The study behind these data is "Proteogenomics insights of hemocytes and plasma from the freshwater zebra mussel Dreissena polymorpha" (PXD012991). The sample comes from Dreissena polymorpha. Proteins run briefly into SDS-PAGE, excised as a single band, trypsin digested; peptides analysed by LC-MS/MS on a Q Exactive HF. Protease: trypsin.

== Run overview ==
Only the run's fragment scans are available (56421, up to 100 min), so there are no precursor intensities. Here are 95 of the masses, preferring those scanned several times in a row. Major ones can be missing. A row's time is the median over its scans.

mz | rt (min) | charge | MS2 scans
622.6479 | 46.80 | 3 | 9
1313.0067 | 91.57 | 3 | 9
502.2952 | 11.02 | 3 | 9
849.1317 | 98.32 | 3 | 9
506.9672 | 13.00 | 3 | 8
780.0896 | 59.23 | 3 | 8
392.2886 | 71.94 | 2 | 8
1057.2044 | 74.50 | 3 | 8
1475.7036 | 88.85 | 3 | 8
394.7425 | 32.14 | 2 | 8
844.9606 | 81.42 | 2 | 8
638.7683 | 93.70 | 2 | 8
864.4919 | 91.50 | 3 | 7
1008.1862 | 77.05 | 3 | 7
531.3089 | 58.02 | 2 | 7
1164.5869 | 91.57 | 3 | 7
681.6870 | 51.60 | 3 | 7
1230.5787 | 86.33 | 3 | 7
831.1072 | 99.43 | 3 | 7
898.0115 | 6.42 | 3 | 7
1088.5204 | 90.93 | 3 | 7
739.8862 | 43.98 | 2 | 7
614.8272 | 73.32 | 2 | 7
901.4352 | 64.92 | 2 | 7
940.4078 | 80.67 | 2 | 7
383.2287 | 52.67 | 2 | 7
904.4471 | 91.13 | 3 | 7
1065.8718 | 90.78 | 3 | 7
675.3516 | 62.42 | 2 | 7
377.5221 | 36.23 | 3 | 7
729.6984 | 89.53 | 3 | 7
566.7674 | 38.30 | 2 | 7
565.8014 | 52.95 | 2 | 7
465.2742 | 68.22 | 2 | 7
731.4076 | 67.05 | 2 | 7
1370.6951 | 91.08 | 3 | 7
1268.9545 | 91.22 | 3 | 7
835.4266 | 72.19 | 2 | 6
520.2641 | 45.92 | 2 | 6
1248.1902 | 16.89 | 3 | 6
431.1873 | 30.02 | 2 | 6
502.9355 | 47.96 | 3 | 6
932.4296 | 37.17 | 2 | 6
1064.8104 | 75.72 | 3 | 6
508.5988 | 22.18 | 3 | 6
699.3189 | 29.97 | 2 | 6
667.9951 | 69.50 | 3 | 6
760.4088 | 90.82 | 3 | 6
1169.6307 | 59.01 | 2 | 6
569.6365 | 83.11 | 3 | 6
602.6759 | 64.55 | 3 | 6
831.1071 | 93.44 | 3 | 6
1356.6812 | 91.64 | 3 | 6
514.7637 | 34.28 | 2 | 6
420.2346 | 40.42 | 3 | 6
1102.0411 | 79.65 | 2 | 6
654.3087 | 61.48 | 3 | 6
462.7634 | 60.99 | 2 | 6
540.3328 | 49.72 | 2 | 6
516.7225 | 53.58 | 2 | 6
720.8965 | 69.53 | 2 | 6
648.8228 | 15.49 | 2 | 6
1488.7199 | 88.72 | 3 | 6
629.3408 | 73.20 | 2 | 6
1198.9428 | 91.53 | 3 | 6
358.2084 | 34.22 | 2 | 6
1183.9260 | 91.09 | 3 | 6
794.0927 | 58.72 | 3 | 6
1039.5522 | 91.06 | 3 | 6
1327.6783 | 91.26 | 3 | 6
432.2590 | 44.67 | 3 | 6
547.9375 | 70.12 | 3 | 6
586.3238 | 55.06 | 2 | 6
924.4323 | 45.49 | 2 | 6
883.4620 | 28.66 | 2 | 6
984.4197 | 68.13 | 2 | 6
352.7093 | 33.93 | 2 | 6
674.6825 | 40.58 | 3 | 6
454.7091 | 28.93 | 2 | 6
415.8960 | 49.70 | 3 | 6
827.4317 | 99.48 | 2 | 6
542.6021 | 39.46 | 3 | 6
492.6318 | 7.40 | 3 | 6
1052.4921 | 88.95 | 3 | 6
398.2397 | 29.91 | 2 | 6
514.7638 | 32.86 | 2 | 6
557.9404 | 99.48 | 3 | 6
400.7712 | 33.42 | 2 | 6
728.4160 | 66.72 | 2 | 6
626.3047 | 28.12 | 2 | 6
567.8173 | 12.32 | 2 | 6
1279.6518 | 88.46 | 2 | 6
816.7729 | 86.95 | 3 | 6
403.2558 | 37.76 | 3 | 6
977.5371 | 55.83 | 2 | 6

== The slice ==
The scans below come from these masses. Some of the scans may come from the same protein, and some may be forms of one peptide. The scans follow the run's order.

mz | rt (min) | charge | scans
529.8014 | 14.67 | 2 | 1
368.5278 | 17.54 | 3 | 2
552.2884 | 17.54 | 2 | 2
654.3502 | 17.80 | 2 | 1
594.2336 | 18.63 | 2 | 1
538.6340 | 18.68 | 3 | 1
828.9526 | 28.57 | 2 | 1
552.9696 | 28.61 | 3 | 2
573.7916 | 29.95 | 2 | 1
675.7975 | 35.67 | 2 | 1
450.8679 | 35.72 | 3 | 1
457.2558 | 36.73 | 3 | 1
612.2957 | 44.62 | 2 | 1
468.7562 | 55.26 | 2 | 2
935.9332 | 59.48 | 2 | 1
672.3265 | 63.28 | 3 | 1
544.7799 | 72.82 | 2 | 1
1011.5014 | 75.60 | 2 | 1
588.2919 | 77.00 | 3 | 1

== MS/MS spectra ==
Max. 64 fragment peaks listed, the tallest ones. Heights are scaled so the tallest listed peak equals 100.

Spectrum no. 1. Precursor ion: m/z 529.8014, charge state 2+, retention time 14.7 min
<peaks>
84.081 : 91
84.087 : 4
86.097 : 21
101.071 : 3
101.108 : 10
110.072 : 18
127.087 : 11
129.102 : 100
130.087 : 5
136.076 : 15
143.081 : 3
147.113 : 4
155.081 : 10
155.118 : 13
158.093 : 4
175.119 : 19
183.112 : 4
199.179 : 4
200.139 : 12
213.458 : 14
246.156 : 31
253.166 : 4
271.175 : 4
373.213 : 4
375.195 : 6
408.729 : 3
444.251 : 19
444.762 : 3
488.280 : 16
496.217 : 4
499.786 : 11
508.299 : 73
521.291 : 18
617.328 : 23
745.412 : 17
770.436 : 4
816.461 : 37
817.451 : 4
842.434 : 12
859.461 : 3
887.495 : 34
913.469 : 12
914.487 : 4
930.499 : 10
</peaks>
Peak labels: 84.081 -> immonium K-NH3; 246.156 -> y2; 175.119 -> y1; 521.291 -> precursor-NH3++; 200.139 -> b2; 913.469 -> y9-NH3; 842.434 -> y8-NH3; 930.499 -> y9; 101.108 -> a1; 375.195 -> y3; 183.112 -> b2-NH3; 253.166 -> b3-H2O; 158.093 -> y1-NH3; 271.175 -> b3; 859.461 -> y8
Top hit: KAADKVAEAR
Confidence in the match: 0.90
Other contenders: none close

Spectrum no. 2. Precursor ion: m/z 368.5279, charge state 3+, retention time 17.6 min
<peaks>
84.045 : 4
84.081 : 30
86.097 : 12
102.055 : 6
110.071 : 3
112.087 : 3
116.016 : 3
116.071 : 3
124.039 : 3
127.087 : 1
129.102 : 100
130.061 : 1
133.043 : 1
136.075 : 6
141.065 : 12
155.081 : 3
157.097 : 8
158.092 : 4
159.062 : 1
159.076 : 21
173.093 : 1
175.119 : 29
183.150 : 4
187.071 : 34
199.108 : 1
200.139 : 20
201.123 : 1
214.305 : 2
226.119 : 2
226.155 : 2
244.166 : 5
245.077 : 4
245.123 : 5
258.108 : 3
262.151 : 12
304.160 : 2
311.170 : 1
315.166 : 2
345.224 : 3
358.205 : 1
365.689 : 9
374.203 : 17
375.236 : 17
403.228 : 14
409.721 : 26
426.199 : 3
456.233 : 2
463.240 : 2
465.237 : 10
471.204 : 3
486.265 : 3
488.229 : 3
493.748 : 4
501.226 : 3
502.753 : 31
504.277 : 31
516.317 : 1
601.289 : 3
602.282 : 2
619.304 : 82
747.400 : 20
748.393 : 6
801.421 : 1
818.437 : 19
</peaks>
Peak labels: 129.102 -> a2; 619.304 -> y5; 187.071 -> int(GE); 504.277 -> y4; 502.753 -> y9++; 84.081 -> immonium K-NH3; 175.119 -> y1; 409.721 -> y7++; 159.076 -> int(GE-CO); 747.400 -> y6; 200.139 -> int(AK); 818.437 -> y7; 375.236 -> y3; 374.203 -> y6++; 86.097 -> immonium L/I; 262.151 -> y2; 465.237 -> b9++; 365.689 -> y6-NH3++; 157.097 -> b2; 102.055 -> immonium E; 245.123 -> y2-NH3; 158.092 -> y1-NH3; 493.748 -> y9-H2O++; 84.045 -> immonium E-H2O; 245.077 -> int(DE); 486.265 -> y4-H2O; 258.108 -> int(GEA); 112.087 -> immonium R-NH3; 601.289 -> y5-H2O; 315.166 -> int(AKD); 602.282 -> y5-NH3; 358.205 -> y3-NH3; 201.123 -> int(LS)
Top hit: VGEAKDELSR
Confidence in the match: 0.99
Other contenders: none close

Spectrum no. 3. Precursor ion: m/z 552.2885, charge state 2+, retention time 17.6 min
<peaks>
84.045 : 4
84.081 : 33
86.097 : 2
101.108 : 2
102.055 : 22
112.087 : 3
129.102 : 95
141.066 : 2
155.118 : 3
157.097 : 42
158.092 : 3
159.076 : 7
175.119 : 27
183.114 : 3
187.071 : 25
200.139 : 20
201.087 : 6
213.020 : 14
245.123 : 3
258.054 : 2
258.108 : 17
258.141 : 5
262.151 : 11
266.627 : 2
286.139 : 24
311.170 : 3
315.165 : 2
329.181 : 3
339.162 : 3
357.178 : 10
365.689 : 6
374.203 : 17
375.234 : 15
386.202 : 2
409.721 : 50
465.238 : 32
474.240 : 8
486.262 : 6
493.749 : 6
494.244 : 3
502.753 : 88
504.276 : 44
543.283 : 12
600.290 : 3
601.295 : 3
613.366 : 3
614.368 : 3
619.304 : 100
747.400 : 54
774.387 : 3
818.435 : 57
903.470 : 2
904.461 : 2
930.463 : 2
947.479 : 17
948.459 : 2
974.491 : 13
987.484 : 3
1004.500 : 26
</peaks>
The same neutral mass as scan 2, in a different charge state and at about the same time. The peaks in common include scan 2's y3, y4, y5, y6, y6++, y7, y7++ and y9++.
Peak labels: 619.304 -> y5; 129.102 -> a2; 502.753 -> y9++; 818.435 -> y7; 747.400 -> y6; 409.721 -> y7++; 504.276 -> y4; 157.097 -> b2; 84.081 -> immonium K-NH3; 175.119 -> y1; 1004.500 -> y9; 187.071 -> int(GE); 286.139 -> b3; 102.055 -> immonium E; 200.139 -> int(AK); 374.203 -> y6++; 947.479 -> y8; 258.108 -> int(GEA); 375.234 -> y3; 543.283 -> precursor-H2O++; 262.151 -> y2; 357.178 -> b4; 474.240 -> y8++; 159.076 -> int(GE-CO); 201.087 -> int(EA); 365.689 -> y6-NH3++; 486.262 -> y4-H2O; 493.749 -> y9-H2O++; 258.141 -> a3; 84.045 -> immonium E-H2O; 112.087 -> immonium R-NH3; 494.244 -> y9-NH3++; 601.295 -> y5-H2O; 158.092 -> y1-NH3; 245.123 -> y2-NH3; 329.181 -> a4; 339.162 -> b4-H2O; 315.165 -> int(AKD); 86.097 -> immonium L/I; 101.108 -> immonium K; 386.202 -> int(GEAK)
Top hit: VGEAKDELSR
Confidence in the match: 0.99
Other contenders: none close

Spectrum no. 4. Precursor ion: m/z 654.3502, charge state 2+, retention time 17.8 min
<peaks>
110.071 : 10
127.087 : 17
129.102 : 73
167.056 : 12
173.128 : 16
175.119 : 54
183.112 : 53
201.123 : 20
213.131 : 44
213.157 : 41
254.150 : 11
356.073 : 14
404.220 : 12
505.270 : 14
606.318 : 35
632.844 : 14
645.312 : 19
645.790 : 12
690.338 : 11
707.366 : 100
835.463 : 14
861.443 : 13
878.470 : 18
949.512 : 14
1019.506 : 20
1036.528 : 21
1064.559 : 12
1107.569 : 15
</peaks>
Peak labels: 707.366 -> y6; 175.119 -> y1; 183.112 -> b2-H2O; 606.318 -> y5; 1036.528 -> y9; 201.123 -> b2; 1019.506 -> y9-NH3; 878.470 -> y7; 173.128 -> a2; 1107.569 -> y10; 505.270 -> y4; 949.512 -> y8; 861.443 -> y7-NH3; 404.220 -> y3; 690.338 -> y6-NH3; 254.150 -> b3-H2O
Top hit: VTASAK[+43.0058]TTTTQR
Confidence in the match: 0.90
Other contenders: none close

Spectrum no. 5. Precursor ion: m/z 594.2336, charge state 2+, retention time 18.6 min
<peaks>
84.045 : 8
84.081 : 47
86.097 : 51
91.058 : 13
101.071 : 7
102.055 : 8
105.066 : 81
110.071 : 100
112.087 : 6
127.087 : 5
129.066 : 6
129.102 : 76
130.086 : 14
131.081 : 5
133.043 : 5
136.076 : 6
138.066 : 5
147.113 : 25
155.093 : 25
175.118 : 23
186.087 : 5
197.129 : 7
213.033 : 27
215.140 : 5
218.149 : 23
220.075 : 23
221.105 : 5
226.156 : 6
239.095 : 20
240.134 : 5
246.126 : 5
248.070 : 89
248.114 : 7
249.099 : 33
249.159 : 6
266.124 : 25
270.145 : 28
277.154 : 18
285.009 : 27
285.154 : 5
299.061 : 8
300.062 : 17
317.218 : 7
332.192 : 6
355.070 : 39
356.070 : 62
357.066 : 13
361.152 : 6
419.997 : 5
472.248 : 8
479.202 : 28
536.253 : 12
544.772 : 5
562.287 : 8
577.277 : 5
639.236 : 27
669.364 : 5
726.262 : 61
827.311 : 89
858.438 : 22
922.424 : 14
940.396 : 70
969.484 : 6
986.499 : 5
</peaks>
Peak labels: 827.311 -> y7; 248.070 -> b2; 940.396 -> y8; 726.262 -> y6; 86.097 -> immonium L/I; 479.202 -> y4; 639.236 -> y5; 220.075 -> a2; 175.118 -> y1; 361.152 -> b3; 112.087 -> immonium R-NH3; 133.043 -> immonium C(cam)
Top hit: SC[+57.0215]LTSC[+57.0215]GSC[+57.0215]R
Confidence in the match: 0.99
Other contenders: none close

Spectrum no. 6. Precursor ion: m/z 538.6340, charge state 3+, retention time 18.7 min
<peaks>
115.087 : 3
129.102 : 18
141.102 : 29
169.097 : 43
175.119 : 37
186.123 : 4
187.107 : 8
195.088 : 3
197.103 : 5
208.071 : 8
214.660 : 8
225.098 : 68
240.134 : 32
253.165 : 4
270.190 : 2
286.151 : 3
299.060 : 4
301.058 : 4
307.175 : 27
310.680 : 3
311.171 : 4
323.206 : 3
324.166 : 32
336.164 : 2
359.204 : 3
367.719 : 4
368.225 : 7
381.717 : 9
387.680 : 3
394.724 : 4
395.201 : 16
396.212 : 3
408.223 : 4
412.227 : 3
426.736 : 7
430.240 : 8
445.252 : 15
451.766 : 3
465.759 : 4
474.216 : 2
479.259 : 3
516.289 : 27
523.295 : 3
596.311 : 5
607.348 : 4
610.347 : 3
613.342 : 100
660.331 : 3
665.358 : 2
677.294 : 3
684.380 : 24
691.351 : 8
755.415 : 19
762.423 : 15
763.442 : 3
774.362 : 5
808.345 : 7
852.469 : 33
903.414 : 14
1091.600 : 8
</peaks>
Peak labels: 613.342 -> y6; 225.098 -> b2; 169.097 -> int(PA); 175.119 -> y1; 852.469 -> y9; 240.134 -> int(PAA); 324.166 -> b3; 141.102 -> int(PA-CO); 516.289 -> y5; 307.175 -> y6++; 684.380 -> y7; 755.415 -> y8; 395.201 -> b4; 445.252 -> y4; 762.423 -> b8; 381.717 -> b8++; 430.240 -> b9++; 1091.600 -> y12; 426.736 -> y9++; 596.311 -> y6-NH3; 197.103 -> a2; 311.171 -> int(AAPA); 465.759 -> b10++; 408.223 -> int(PAAPA); 523.295 -> b5; 479.259 -> int(PAAPAA); 286.151 -> y2-NH3; 610.347 -> y13++; 310.680 -> b6++
Top hit: SHVAKPAAPAAPAAAQR
Confidence in the match: 0.99
Other contenders: none close

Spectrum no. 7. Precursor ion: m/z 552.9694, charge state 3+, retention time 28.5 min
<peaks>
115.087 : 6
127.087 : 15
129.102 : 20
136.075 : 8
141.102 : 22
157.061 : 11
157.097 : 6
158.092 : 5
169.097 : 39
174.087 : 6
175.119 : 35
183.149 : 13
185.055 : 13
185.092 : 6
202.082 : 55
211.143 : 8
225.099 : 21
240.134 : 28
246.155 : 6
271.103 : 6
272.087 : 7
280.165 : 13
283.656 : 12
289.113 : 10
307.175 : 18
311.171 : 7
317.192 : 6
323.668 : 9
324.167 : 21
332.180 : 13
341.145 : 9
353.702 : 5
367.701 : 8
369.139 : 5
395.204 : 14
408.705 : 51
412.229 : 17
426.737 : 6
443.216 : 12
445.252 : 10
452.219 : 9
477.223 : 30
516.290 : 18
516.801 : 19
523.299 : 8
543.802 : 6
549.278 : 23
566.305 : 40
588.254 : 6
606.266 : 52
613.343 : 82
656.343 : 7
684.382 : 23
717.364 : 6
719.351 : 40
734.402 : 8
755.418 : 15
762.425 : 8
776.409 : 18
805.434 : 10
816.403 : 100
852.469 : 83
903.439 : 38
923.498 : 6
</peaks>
Compared with scan 6, this peptide measures about 43.01 Da heavier. Shared peaks include that scan's y4, y5, y6, y6++, y7, y8, y9 and y9++. Moved by the same mass, divided by the ion's charge: that scan's b5 to 566.305, b6++ to 332.180, b8 to 805.434.
Peak labels: 852.469 -> y9; 613.343 -> y6; 566.305 -> b5; 175.119 -> y1; 240.134 -> int(PAA); 684.382 -> y7; 549.278 -> b5-NH3; 225.099 -> b2; 324.167 -> b3; 516.290 -> y5; 307.175 -> y6++; 755.418 -> y8; 395.204 -> b4; 332.180 -> b6++; 283.656 -> b5++; 445.252 -> y4; 805.434 -> b8; 323.668 -> b6-NH3++; 734.402 -> b7; 367.701 -> b7++; 311.171 -> int(AAPA); 426.737 -> y9++; 923.498 -> y10; 717.364 -> b7-NH3; 158.092 -> y1-NH3
Top hit: SHVAK[+43.0058]PAAPAAPAAAQR
Confidence in the match: 0.90
Other contenders: none close

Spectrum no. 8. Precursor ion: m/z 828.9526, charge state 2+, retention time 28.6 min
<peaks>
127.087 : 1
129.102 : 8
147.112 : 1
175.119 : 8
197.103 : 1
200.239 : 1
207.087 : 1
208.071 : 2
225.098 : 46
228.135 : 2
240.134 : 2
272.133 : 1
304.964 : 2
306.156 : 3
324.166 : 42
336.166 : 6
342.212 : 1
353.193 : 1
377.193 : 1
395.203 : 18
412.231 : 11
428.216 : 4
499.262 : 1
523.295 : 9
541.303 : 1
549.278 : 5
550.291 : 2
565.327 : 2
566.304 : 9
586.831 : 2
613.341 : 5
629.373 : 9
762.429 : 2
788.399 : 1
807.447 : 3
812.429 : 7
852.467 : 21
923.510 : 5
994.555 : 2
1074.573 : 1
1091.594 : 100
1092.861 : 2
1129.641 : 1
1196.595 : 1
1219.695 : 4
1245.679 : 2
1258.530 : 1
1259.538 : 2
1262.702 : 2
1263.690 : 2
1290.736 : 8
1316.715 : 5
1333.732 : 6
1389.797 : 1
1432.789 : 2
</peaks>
The same neutral mass as scan 7, at another charge and at about the same time. Shared peaks include that scan's b2, b3, b4, b5, y1, y6, y9 and y10.
Peak labels: 1091.594 -> y12; 225.098 -> b2; 324.166 -> b3; 852.467 -> y9; 395.203 -> b4; 566.304 -> b5; 175.119 -> y1; 1333.732 -> y14; 549.278 -> b5-NH3; 1316.715 -> y14-NH3; 613.341 -> y6; 923.510 -> y10; 306.156 -> b3-H2O; 1245.679 -> y13-NH3; 1432.789 -> y15; 1262.702 -> y13; 240.134 -> int(PAA); 1074.573 -> y12-NH3; 499.262 -> y5-NH3; 788.399 -> b8-NH3; 377.193 -> b4-H2O; 197.103 -> a2; 342.212 -> int(VAK[+43.0058]); 207.087 -> b2-H2O
Top hit: SHVAK[+43.0058]PAAPAAPAAAQR
Confidence in the match: 0.90
Other contenders: none close

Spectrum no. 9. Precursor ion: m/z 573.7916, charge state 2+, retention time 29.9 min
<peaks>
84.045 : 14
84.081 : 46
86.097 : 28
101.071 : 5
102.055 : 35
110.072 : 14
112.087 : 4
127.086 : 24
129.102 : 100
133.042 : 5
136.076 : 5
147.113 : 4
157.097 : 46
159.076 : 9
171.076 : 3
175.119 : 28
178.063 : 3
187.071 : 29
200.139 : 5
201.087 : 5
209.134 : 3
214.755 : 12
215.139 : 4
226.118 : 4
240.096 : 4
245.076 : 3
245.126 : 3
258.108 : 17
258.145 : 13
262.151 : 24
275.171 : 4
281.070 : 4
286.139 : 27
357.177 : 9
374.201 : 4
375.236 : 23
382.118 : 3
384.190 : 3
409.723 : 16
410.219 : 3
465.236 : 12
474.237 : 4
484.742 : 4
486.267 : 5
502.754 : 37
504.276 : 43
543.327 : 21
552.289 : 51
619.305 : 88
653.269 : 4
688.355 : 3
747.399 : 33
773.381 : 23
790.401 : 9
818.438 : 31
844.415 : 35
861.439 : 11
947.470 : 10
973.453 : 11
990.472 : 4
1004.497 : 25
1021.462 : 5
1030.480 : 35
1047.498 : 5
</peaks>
Relative to scan 3, this peptide measures about 43.01 Da heavier. The peaks in common include scan 3's b2, b3, b4, y1, y2, y3, y4 and y5. Shifted by that mass: that scan's y6 to 790.401, y7 to 861.439, y8 to 990.472, y9 to 1047.498.
Peak labels: 129.102 -> a2; 619.305 -> y5; 157.097 -> b2; 504.276 -> y4; 1030.480 -> y9-NH3; 102.055 -> immonium E; 844.415 -> y7-NH3; 187.071 -> int(GE); 175.119 -> y1; 86.097 -> immonium L/I; 286.139 -> b3; 262.151 -> y2; 773.381 -> y6-NH3; 375.236 -> y3; 258.108 -> int(GEA); 84.045 -> immonium E-H2O; 258.145 -> a3; 861.439 -> y7; 973.453 -> y8-NH3; 357.177 -> b4; 790.401 -> y6; 159.076 -> int(GE-CO); 201.087 -> int(EA); 486.267 -> y4-H2O; 1047.498 -> y9; 112.087 -> immonium R-NH3; 240.096 -> int(GEA-H2O); 990.472 -> y8; 245.126 -> y2-NH3; 245.076 -> int(DE)
Top hit: VGEAK[+43.0058]DELSR
Confidence in the match: 0.85
Other contenders: none close

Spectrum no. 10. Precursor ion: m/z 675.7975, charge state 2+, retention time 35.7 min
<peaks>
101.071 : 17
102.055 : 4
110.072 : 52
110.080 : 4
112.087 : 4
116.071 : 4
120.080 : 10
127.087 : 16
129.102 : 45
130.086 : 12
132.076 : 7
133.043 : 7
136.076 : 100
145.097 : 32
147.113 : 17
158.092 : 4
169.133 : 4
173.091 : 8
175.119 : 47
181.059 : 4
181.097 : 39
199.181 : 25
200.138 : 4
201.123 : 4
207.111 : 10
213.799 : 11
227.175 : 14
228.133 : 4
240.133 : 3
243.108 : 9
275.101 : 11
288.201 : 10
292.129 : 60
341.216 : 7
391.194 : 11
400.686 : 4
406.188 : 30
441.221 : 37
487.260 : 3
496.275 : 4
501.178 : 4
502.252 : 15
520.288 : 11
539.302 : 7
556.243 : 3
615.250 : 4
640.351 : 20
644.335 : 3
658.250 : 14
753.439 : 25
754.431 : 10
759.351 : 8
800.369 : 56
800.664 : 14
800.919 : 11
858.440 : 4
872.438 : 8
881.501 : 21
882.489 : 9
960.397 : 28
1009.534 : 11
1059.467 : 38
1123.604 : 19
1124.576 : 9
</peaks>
Peak labels: 136.076 -> immonium Y; 292.129 -> b2; 800.369 -> y6; 110.072 -> immonium H; 175.119 -> y1; 1059.467 -> y8; 441.221 -> y3; 960.397 -> y7; 101.071 -> immonium Q; 391.194 -> b3; 275.101 -> b2-NH3; 120.080 -> immonium F; 133.043 -> immonium C(cam); 228.133 -> int(QV); 112.087 -> immonium R-NH3; 102.055 -> immonium E; 158.092 -> y1-NH3; 200.138 -> int(QV-CO); 400.686 -> y6++; 556.243 -> y4
Top hit: YQVC[+57.0215]PFDHER
Confidence in the match: 0.99
Other contenders: none close

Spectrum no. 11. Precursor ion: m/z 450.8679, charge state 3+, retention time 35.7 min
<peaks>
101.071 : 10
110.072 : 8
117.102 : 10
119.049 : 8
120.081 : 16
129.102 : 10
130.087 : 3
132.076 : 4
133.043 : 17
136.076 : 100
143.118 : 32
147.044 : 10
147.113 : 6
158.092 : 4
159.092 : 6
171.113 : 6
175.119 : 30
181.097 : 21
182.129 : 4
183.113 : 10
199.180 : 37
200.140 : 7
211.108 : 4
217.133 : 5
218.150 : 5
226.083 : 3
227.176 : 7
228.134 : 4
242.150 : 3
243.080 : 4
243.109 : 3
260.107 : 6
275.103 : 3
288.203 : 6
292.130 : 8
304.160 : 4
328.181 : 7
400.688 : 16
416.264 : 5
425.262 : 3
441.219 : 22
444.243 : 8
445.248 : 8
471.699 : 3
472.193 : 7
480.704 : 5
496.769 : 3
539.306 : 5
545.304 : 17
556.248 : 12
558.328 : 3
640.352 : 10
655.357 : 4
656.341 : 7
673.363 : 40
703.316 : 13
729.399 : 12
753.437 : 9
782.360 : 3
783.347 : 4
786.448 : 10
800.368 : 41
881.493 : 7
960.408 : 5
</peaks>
The same neutral mass as scan 10, in a different charge state and at about the same time. Recurring here: that scan's b2, y1, y3, y4, y6, y6++ and y7.
Peak labels: 136.076 -> immonium Y; 800.368 -> y6; 175.119 -> y1; 441.219 -> y3; 133.043 -> immonium C(cam); 400.688 -> y6++; 120.081 -> immonium F; 703.316 -> y5; 556.248 -> y4; 101.071 -> immonium Q; 292.130 -> b2; 110.072 -> immonium H; 200.140 -> int(QV-CO); 472.193 -> y7-NH3++; 260.107 -> int(VC[+57.0215]); 960.408 -> y7; 480.704 -> y7++; 158.092 -> y1-NH3; 304.160 -> y2; 228.134 -> int(QV); 783.347 -> y6-NH3; 275.103 -> b2-NH3; 471.699 -> y7-H2O++; 782.360 -> y6-H2O
Top hit: YQVC[+57.0215]PFDHER
Confidence in the match: 0.99
Other contenders: none close

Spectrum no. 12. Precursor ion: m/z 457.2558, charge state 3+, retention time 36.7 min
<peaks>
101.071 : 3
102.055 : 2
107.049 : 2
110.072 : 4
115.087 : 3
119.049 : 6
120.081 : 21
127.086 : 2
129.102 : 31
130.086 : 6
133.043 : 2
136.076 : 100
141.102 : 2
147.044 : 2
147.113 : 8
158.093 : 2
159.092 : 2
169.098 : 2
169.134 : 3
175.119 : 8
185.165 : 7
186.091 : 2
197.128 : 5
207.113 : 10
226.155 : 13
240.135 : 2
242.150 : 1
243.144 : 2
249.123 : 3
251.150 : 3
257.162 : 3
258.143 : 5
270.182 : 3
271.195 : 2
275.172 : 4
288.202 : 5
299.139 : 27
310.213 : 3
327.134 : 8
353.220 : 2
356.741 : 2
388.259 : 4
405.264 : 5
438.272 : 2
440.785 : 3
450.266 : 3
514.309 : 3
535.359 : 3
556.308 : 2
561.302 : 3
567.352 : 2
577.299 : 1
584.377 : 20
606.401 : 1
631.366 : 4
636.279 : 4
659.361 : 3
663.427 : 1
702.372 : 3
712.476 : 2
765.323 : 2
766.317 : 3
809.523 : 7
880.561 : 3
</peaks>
Peak labels: 136.076 -> immonium Y; 129.102 -> y1-H2O; 299.139 -> a2; 584.377 -> y5; 226.155 -> int(PK); 147.113 -> y1; 327.134 -> b2; 809.523 -> y7; 130.086 -> y1-NH3; 197.128 -> int(PV); 258.143 -> y2-NH3; 405.264 -> y7++; 388.259 -> y3; 275.172 -> y2; 440.785 -> y8++; 169.134 -> int(PV-CO); 257.162 -> y2-H2O; 101.071 -> immonium Q; 310.213 -> int(PVI); 880.561 -> y8; 535.359 -> int(PKPVI); 567.352 -> y5-NH3; 712.476 -> y6; 438.272 -> int(PVIQ); 169.098 -> int(AP); 141.102 -> int(AP-CO); 356.741 -> y6++; 242.150 -> int(IQ)
Top hit: YYYAPKPVIQK
Confidence in the match: 0.99
Other contenders: none close

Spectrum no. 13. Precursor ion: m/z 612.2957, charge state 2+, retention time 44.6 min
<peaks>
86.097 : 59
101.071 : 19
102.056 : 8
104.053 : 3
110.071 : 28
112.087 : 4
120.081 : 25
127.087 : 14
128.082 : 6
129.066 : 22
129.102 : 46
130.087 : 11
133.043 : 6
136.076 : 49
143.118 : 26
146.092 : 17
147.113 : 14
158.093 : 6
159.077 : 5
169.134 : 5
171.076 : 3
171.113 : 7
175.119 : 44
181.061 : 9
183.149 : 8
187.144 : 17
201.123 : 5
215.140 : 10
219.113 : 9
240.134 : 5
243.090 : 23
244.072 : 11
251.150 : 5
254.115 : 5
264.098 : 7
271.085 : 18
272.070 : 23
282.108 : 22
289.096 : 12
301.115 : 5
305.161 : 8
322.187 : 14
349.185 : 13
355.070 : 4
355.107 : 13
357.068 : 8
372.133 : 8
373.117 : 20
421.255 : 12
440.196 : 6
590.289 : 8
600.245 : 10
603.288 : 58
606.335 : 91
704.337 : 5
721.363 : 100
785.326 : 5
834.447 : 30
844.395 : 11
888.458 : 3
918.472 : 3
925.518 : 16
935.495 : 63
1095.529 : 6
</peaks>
Peak labels: 721.363 -> y6; 606.335 -> y5; 935.495 -> y8; 86.097 -> immonium L/I; 603.288 -> precursor-H2O++; 175.119 -> y1; 834.447 -> y7; 120.081 -> immonium F; 272.070 -> b2-NH3; 373.117 -> b3-NH3; 101.071 -> a1; 271.085 -> b2-H2O; 187.144 -> int(TI-CO); 322.187 -> y2; 289.096 -> b2; 421.255 -> y3; 215.140 -> int(TI); 600.245 -> b5-H2O; 305.161 -> y2-NH3; 372.133 -> b3-H2O; 1095.529 -> y9; 158.093 -> y1-NH3; 133.043 -> immonium C(cam); 301.115 -> int(DGQ); 704.337 -> y6-NH3; 785.326 -> b7-H2O; 112.087 -> immonium R-NH3; 918.472 -> y8-NH3
Top hit: QC[+57.0215]TIDGQVFR
Confidence in the match: 0.99
Other contenders: none close

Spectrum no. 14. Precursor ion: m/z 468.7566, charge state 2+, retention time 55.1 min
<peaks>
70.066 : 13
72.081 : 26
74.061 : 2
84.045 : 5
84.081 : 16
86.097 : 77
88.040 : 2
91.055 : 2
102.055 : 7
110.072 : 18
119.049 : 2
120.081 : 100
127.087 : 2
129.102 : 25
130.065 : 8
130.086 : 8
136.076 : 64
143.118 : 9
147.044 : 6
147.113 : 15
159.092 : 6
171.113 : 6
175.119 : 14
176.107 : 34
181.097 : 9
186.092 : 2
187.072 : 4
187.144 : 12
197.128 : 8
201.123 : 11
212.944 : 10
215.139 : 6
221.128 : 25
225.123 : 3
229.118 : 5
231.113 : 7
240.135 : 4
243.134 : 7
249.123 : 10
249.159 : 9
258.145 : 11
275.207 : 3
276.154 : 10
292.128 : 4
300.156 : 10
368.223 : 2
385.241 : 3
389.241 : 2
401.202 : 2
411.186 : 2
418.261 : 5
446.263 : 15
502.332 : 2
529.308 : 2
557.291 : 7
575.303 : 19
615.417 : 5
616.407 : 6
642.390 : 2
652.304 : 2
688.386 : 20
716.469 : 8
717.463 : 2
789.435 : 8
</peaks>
Peak labels: 120.081 -> immonium F; 86.097 -> immonium L/I; 129.102 -> y1-H2O; 221.128 -> a2; 688.386 -> y6; 575.303 -> y5; 84.081 -> immonium K-NH3; 446.263 -> y4; 147.113 -> y1; 187.144 -> int(TI-CO); 258.145 -> y2-H2O; 276.154 -> y2; 300.156 -> int(IEG); 249.123 -> b2; 143.118 -> int(GL-CO); 789.435 -> y7; 130.086 -> y1-NH3; 197.128 -> int(TI-H2O); 102.055 -> immonium E; 557.291 -> y5-H2O; 231.113 -> b2-H2O; 243.134 -> int(IE); 215.139 -> int(TI); 171.113 -> int(GL); 84.045 -> immonium E-H2O; 187.072 -> int(EG); 225.123 -> int(IE-H2O); 74.061 -> immonium T; 401.202 -> int(TIEG); 389.241 -> y3
Top hit: FTIEGLEK
Confidence in the match: 0.99
Other contenders: none close

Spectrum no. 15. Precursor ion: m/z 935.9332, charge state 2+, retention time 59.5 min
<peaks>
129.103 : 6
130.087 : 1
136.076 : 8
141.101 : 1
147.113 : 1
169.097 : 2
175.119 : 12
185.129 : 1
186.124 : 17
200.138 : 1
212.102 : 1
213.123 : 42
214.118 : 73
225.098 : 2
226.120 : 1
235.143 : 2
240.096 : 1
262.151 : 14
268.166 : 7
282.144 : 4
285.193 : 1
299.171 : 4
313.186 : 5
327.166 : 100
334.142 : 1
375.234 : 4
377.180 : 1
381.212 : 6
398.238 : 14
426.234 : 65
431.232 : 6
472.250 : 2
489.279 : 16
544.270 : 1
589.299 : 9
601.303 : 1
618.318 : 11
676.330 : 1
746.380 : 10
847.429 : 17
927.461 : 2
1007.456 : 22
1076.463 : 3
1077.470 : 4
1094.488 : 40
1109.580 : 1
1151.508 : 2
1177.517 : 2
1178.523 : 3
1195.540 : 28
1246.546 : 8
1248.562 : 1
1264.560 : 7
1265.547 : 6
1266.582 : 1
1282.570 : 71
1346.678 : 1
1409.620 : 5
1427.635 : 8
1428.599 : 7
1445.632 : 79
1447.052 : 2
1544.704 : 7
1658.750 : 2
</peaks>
Peak labels: 327.166 -> b3; 1445.632 -> y12; 214.118 -> int(VN); 1282.570 -> y11; 426.234 -> b4; 213.123 -> b2; 1094.488 -> y9; 1195.540 -> y10; 1007.456 -> y8; 847.429 -> y7; 186.124 -> int(VN-CO); 489.279 -> y4; 262.151 -> y2; 398.238 -> a4; 175.119 -> y1; 618.318 -> y5; 746.380 -> y6; 589.299 -> b5; 1427.635 -> y12-H2O; 136.076 -> immonium Y; 1428.599 -> y12-NH3; 1544.704 -> y13; 1264.560 -> y11-H2O; 1265.547 -> y11-NH3; 313.186 -> int(VNV); 375.234 -> y3; 299.171 -> a3; 1077.470 -> y9-NH3; 1658.750 -> y14; 1177.517 -> y10-H2O; 472.250 -> y4-NH3; 676.330 -> b6; 185.129 -> a2; 377.180 -> int(NVY)
Top hit: [+42.0106]-AVNVYSTSC[+57.0215]TQENLSR
Confidence in the match: 0.99
Other contenders: none close

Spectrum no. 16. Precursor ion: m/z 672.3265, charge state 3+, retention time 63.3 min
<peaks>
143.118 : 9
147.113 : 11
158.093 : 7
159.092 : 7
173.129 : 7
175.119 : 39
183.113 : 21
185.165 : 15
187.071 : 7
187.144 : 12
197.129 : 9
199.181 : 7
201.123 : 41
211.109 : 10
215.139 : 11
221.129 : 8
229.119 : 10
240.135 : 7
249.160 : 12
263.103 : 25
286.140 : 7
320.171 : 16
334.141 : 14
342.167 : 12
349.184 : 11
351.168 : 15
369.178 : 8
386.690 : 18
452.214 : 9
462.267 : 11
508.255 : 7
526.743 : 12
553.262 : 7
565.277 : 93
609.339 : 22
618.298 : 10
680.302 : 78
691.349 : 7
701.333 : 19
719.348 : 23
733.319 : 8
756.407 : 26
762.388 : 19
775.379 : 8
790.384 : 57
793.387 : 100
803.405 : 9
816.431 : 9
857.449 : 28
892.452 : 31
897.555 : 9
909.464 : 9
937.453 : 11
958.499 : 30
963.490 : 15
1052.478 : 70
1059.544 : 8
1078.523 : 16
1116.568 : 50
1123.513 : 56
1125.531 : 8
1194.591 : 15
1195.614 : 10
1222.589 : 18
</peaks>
Peak labels: 793.387 -> y7; 565.277 -> y5; 680.302 -> y6; 1052.478 -> b10; 790.384 -> b8; 1123.513 -> b11; 175.119 -> y1; 892.452 -> y8; 263.103 -> int(FD); 719.348 -> b7; 762.388 -> a8; 701.333 -> b7-H2O; 1222.589 -> b12; 386.690 -> b8-H2O++; 1078.523 -> y10; 320.171 -> b2; 351.168 -> b7-H2O++; 963.490 -> y9; 1194.591 -> a12; 334.141 -> int(AFD); 526.743 -> b10++; 937.453 -> b9; 618.298 -> b6; 909.464 -> a9; 775.379 -> y7-H2O; 158.093 -> y1-NH3; 187.071 -> int(DA); 691.349 -> a7; 508.255 -> y4; 553.262 -> b11-H2O++
Top hit: RYPGGSTAFDAVIDGTTMR
Confidence in the match: 0.99
Other contenders: none close
Likely also present: EVGTTTFFISSR (2+, m/z 672.84): 229.119 -> b2; 286.140 -> b3; 349.184 -> y3; 462.267 -> y4; 609.339 -> y5; 756.407 -> y6; 857.449 -> y7; 958.499 -> y8; 1059.544 -> y9; 1116.568 -> y10

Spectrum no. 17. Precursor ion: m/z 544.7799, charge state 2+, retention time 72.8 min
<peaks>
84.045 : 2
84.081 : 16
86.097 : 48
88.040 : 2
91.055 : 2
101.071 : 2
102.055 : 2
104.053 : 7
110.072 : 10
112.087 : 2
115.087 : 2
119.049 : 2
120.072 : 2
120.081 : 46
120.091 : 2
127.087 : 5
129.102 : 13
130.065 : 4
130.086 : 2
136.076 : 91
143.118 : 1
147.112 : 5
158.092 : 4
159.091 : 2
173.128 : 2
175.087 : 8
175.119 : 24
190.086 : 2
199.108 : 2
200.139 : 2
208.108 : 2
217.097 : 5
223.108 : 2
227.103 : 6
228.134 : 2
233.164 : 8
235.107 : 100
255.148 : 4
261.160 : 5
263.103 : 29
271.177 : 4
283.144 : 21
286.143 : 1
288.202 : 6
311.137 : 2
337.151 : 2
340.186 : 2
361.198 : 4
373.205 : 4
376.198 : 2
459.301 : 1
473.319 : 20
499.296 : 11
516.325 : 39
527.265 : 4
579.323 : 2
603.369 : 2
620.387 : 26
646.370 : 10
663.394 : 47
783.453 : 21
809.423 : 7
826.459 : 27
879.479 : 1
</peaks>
Peak labels: 235.107 -> a2; 136.076 -> immonium Y; 86.097 -> immonium L/I; 663.394 -> y5; 120.081 -> immonium F; 516.325 -> y4; 263.103 -> b2; 826.459 -> y6; 175.119 -> y1; 283.144 -> int(FY-CO); 499.296 -> y4-NH3; 646.370 -> y5-NH3; 809.423 -> y6-NH3; 288.202 -> y2; 158.092 -> y1-NH3; 271.177 -> y2-NH3; 311.137 -> int(FY); 88.040 -> a1; 112.087 -> immonium R-NH3; 376.198 -> int(FGK[+43.0058]); 459.301 -> y3
Top hit: DFYFGK[+43.0058]LR
Confidence in the match: 0.90
Other contenders: none close

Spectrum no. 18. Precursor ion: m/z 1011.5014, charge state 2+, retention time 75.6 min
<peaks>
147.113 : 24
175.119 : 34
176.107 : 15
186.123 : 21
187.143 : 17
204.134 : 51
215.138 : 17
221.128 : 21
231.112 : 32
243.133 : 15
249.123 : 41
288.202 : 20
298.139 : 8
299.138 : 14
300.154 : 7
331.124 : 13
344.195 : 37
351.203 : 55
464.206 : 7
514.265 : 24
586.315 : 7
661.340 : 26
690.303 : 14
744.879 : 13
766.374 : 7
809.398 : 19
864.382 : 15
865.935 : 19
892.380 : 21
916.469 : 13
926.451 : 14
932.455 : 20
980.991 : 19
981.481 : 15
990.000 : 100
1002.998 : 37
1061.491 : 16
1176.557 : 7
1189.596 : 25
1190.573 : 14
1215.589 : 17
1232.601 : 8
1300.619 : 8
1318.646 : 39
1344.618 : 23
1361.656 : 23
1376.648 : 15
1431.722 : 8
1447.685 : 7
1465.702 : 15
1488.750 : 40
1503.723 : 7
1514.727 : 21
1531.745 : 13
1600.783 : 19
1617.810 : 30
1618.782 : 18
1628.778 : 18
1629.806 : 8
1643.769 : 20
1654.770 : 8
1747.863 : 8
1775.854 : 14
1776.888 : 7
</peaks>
Peak labels: none
Top hit: unknown

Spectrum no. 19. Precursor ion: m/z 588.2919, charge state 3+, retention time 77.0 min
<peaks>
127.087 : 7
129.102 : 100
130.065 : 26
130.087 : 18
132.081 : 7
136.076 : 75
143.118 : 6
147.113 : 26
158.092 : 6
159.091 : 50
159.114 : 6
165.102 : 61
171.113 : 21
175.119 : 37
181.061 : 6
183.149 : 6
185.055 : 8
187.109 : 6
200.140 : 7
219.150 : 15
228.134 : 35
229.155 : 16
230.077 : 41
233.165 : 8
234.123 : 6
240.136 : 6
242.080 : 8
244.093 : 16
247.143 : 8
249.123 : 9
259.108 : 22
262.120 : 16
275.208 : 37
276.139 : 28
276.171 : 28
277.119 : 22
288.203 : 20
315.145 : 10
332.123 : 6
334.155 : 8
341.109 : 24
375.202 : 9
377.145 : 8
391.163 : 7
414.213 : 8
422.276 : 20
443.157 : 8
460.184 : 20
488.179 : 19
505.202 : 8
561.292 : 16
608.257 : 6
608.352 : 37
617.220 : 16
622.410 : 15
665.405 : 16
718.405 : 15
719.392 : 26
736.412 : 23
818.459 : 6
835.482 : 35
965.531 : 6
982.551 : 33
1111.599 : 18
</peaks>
Peak labels: 129.102 -> y1-H2O; 159.091 -> immonium W; 275.208 -> y2; 608.352 -> y4; 835.482 -> y6; 982.551 -> y7; 276.139 -> b2; 147.113 -> y1; 719.392 -> y5-NH3; 736.412 -> y5; 259.108 -> b2-NH3; 422.276 -> y3; 488.179 -> b4-NH3; 1111.599 -> y8; 130.087 -> y1-NH3; 375.202 -> int(FVQ); 377.145 -> int(DNF); 414.213 -> int(VQW); 505.202 -> b4; 391.163 -> b3; 818.459 -> y6-NH3; 965.531 -> y7-NH3
Top hit: FQDNFEFVQWFKK
Confidence in the match: 0.99
Other contenders: none close

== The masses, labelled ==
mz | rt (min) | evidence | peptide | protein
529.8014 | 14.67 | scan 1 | KAADKVAEAR | V-type proton ATPase subunit G (A0A9D4FIW9)
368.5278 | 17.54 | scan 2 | VGEAKDELSR | Uncharacterized protein (A0A9D4C3D2)
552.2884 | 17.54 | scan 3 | VGEAKDELSR | Uncharacterized protein (A0A9D4C3D2)
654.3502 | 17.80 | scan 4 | VTASAK[+43.0058]TTTTQR | Microtubule-associated protein RP/EB family member 1 (A0A9D4J7I1)
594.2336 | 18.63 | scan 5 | SC[+57.0215]LTSC[+57.0215]GSC[+57.0215]R | Uncharacterized protein (A0A9D4RH80)
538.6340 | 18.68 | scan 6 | SHVAKPAAPAAPAAAQR | Microtubule-associated protein RP/EB family member 1 (A0A9D4J7I1)
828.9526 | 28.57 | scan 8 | SHVAK[+43.0058]PAAPAAPAAAQR | Microtubule-associated protein RP/EB family member 1 (A0A9D4J7I1)
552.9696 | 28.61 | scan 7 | SHVAK[+43.0058]PAAPAAPAAAQR | Microtubule-associated protein RP/EB family member 1 (A0A9D4J7I1)
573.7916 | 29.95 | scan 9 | VGEAK[+43.0058]DELSR | Uncharacterized protein (A0A9D4C3D2)
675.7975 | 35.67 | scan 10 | YQVC[+57.0215]PFDHER | Multifunctional fusion protein (A0A9D3Y1P5)
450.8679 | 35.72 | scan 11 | YQVC[+57.0215]PFDHER | Multifunctional fusion protein (A0A9D3Y1P5)
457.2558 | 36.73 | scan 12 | YYYAPKPVIQK | Multifunctional fusion protein (A0A9D3Y1P5)
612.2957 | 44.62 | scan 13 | QC[+57.0215]TIDGQVFR | Uncharacterized protein (A0A9D4RH80)
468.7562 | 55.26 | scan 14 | FTIEGLEK | Microtubule-associated protein RP/EB family member 1 (A0A9D4J7I1)
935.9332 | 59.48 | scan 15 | [+42.0106]-AVNVYSTSC[+57.0215]TQENLSR | Microtubule-associated protein RP/EB family member 1 (A0A9D4J7I1)
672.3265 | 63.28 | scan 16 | RYPGGSTAFDAVIDGTTMR | Uncharacterized protein (A0A9D4RH80)
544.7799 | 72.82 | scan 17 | DFYFGK[+43.0058]LR | Microtubule-associated protein RP/EB family member 1 (A0A9D4J7I1)
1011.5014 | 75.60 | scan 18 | unlabelled | -
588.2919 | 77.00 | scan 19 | FQDNFEFVQWFKK | Microtubule-associated protein RP/EB family member 1 (A0A9D4J7I1)

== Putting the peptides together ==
- Scans 4, 6, 7, 8, 14, 15, 17 and 19: 6 peptides of Microtubule-associated protein RP/EB family member 1 (DPMN_155014, A0A9D4J7I1). These scans cover residues 2-17, 101-113, 151-179, 221-228 and 231-238 of its 282 residues.
- Scans 5, 13 and 16: 3 peptides of Uncharacterized protein (DPMN_031324, A0A9D4RH80). These scans cover residues 1089-1098, 1358-1367 and 1747-1765 of its 3067 residues.
- Scans 10, 11 and 12: 2 peptides of Multifunctional fusion protein (DPMN_190685, A0A9D3Y1P5). These scans cover residues 83-92 and 97-107 of its 585 residues.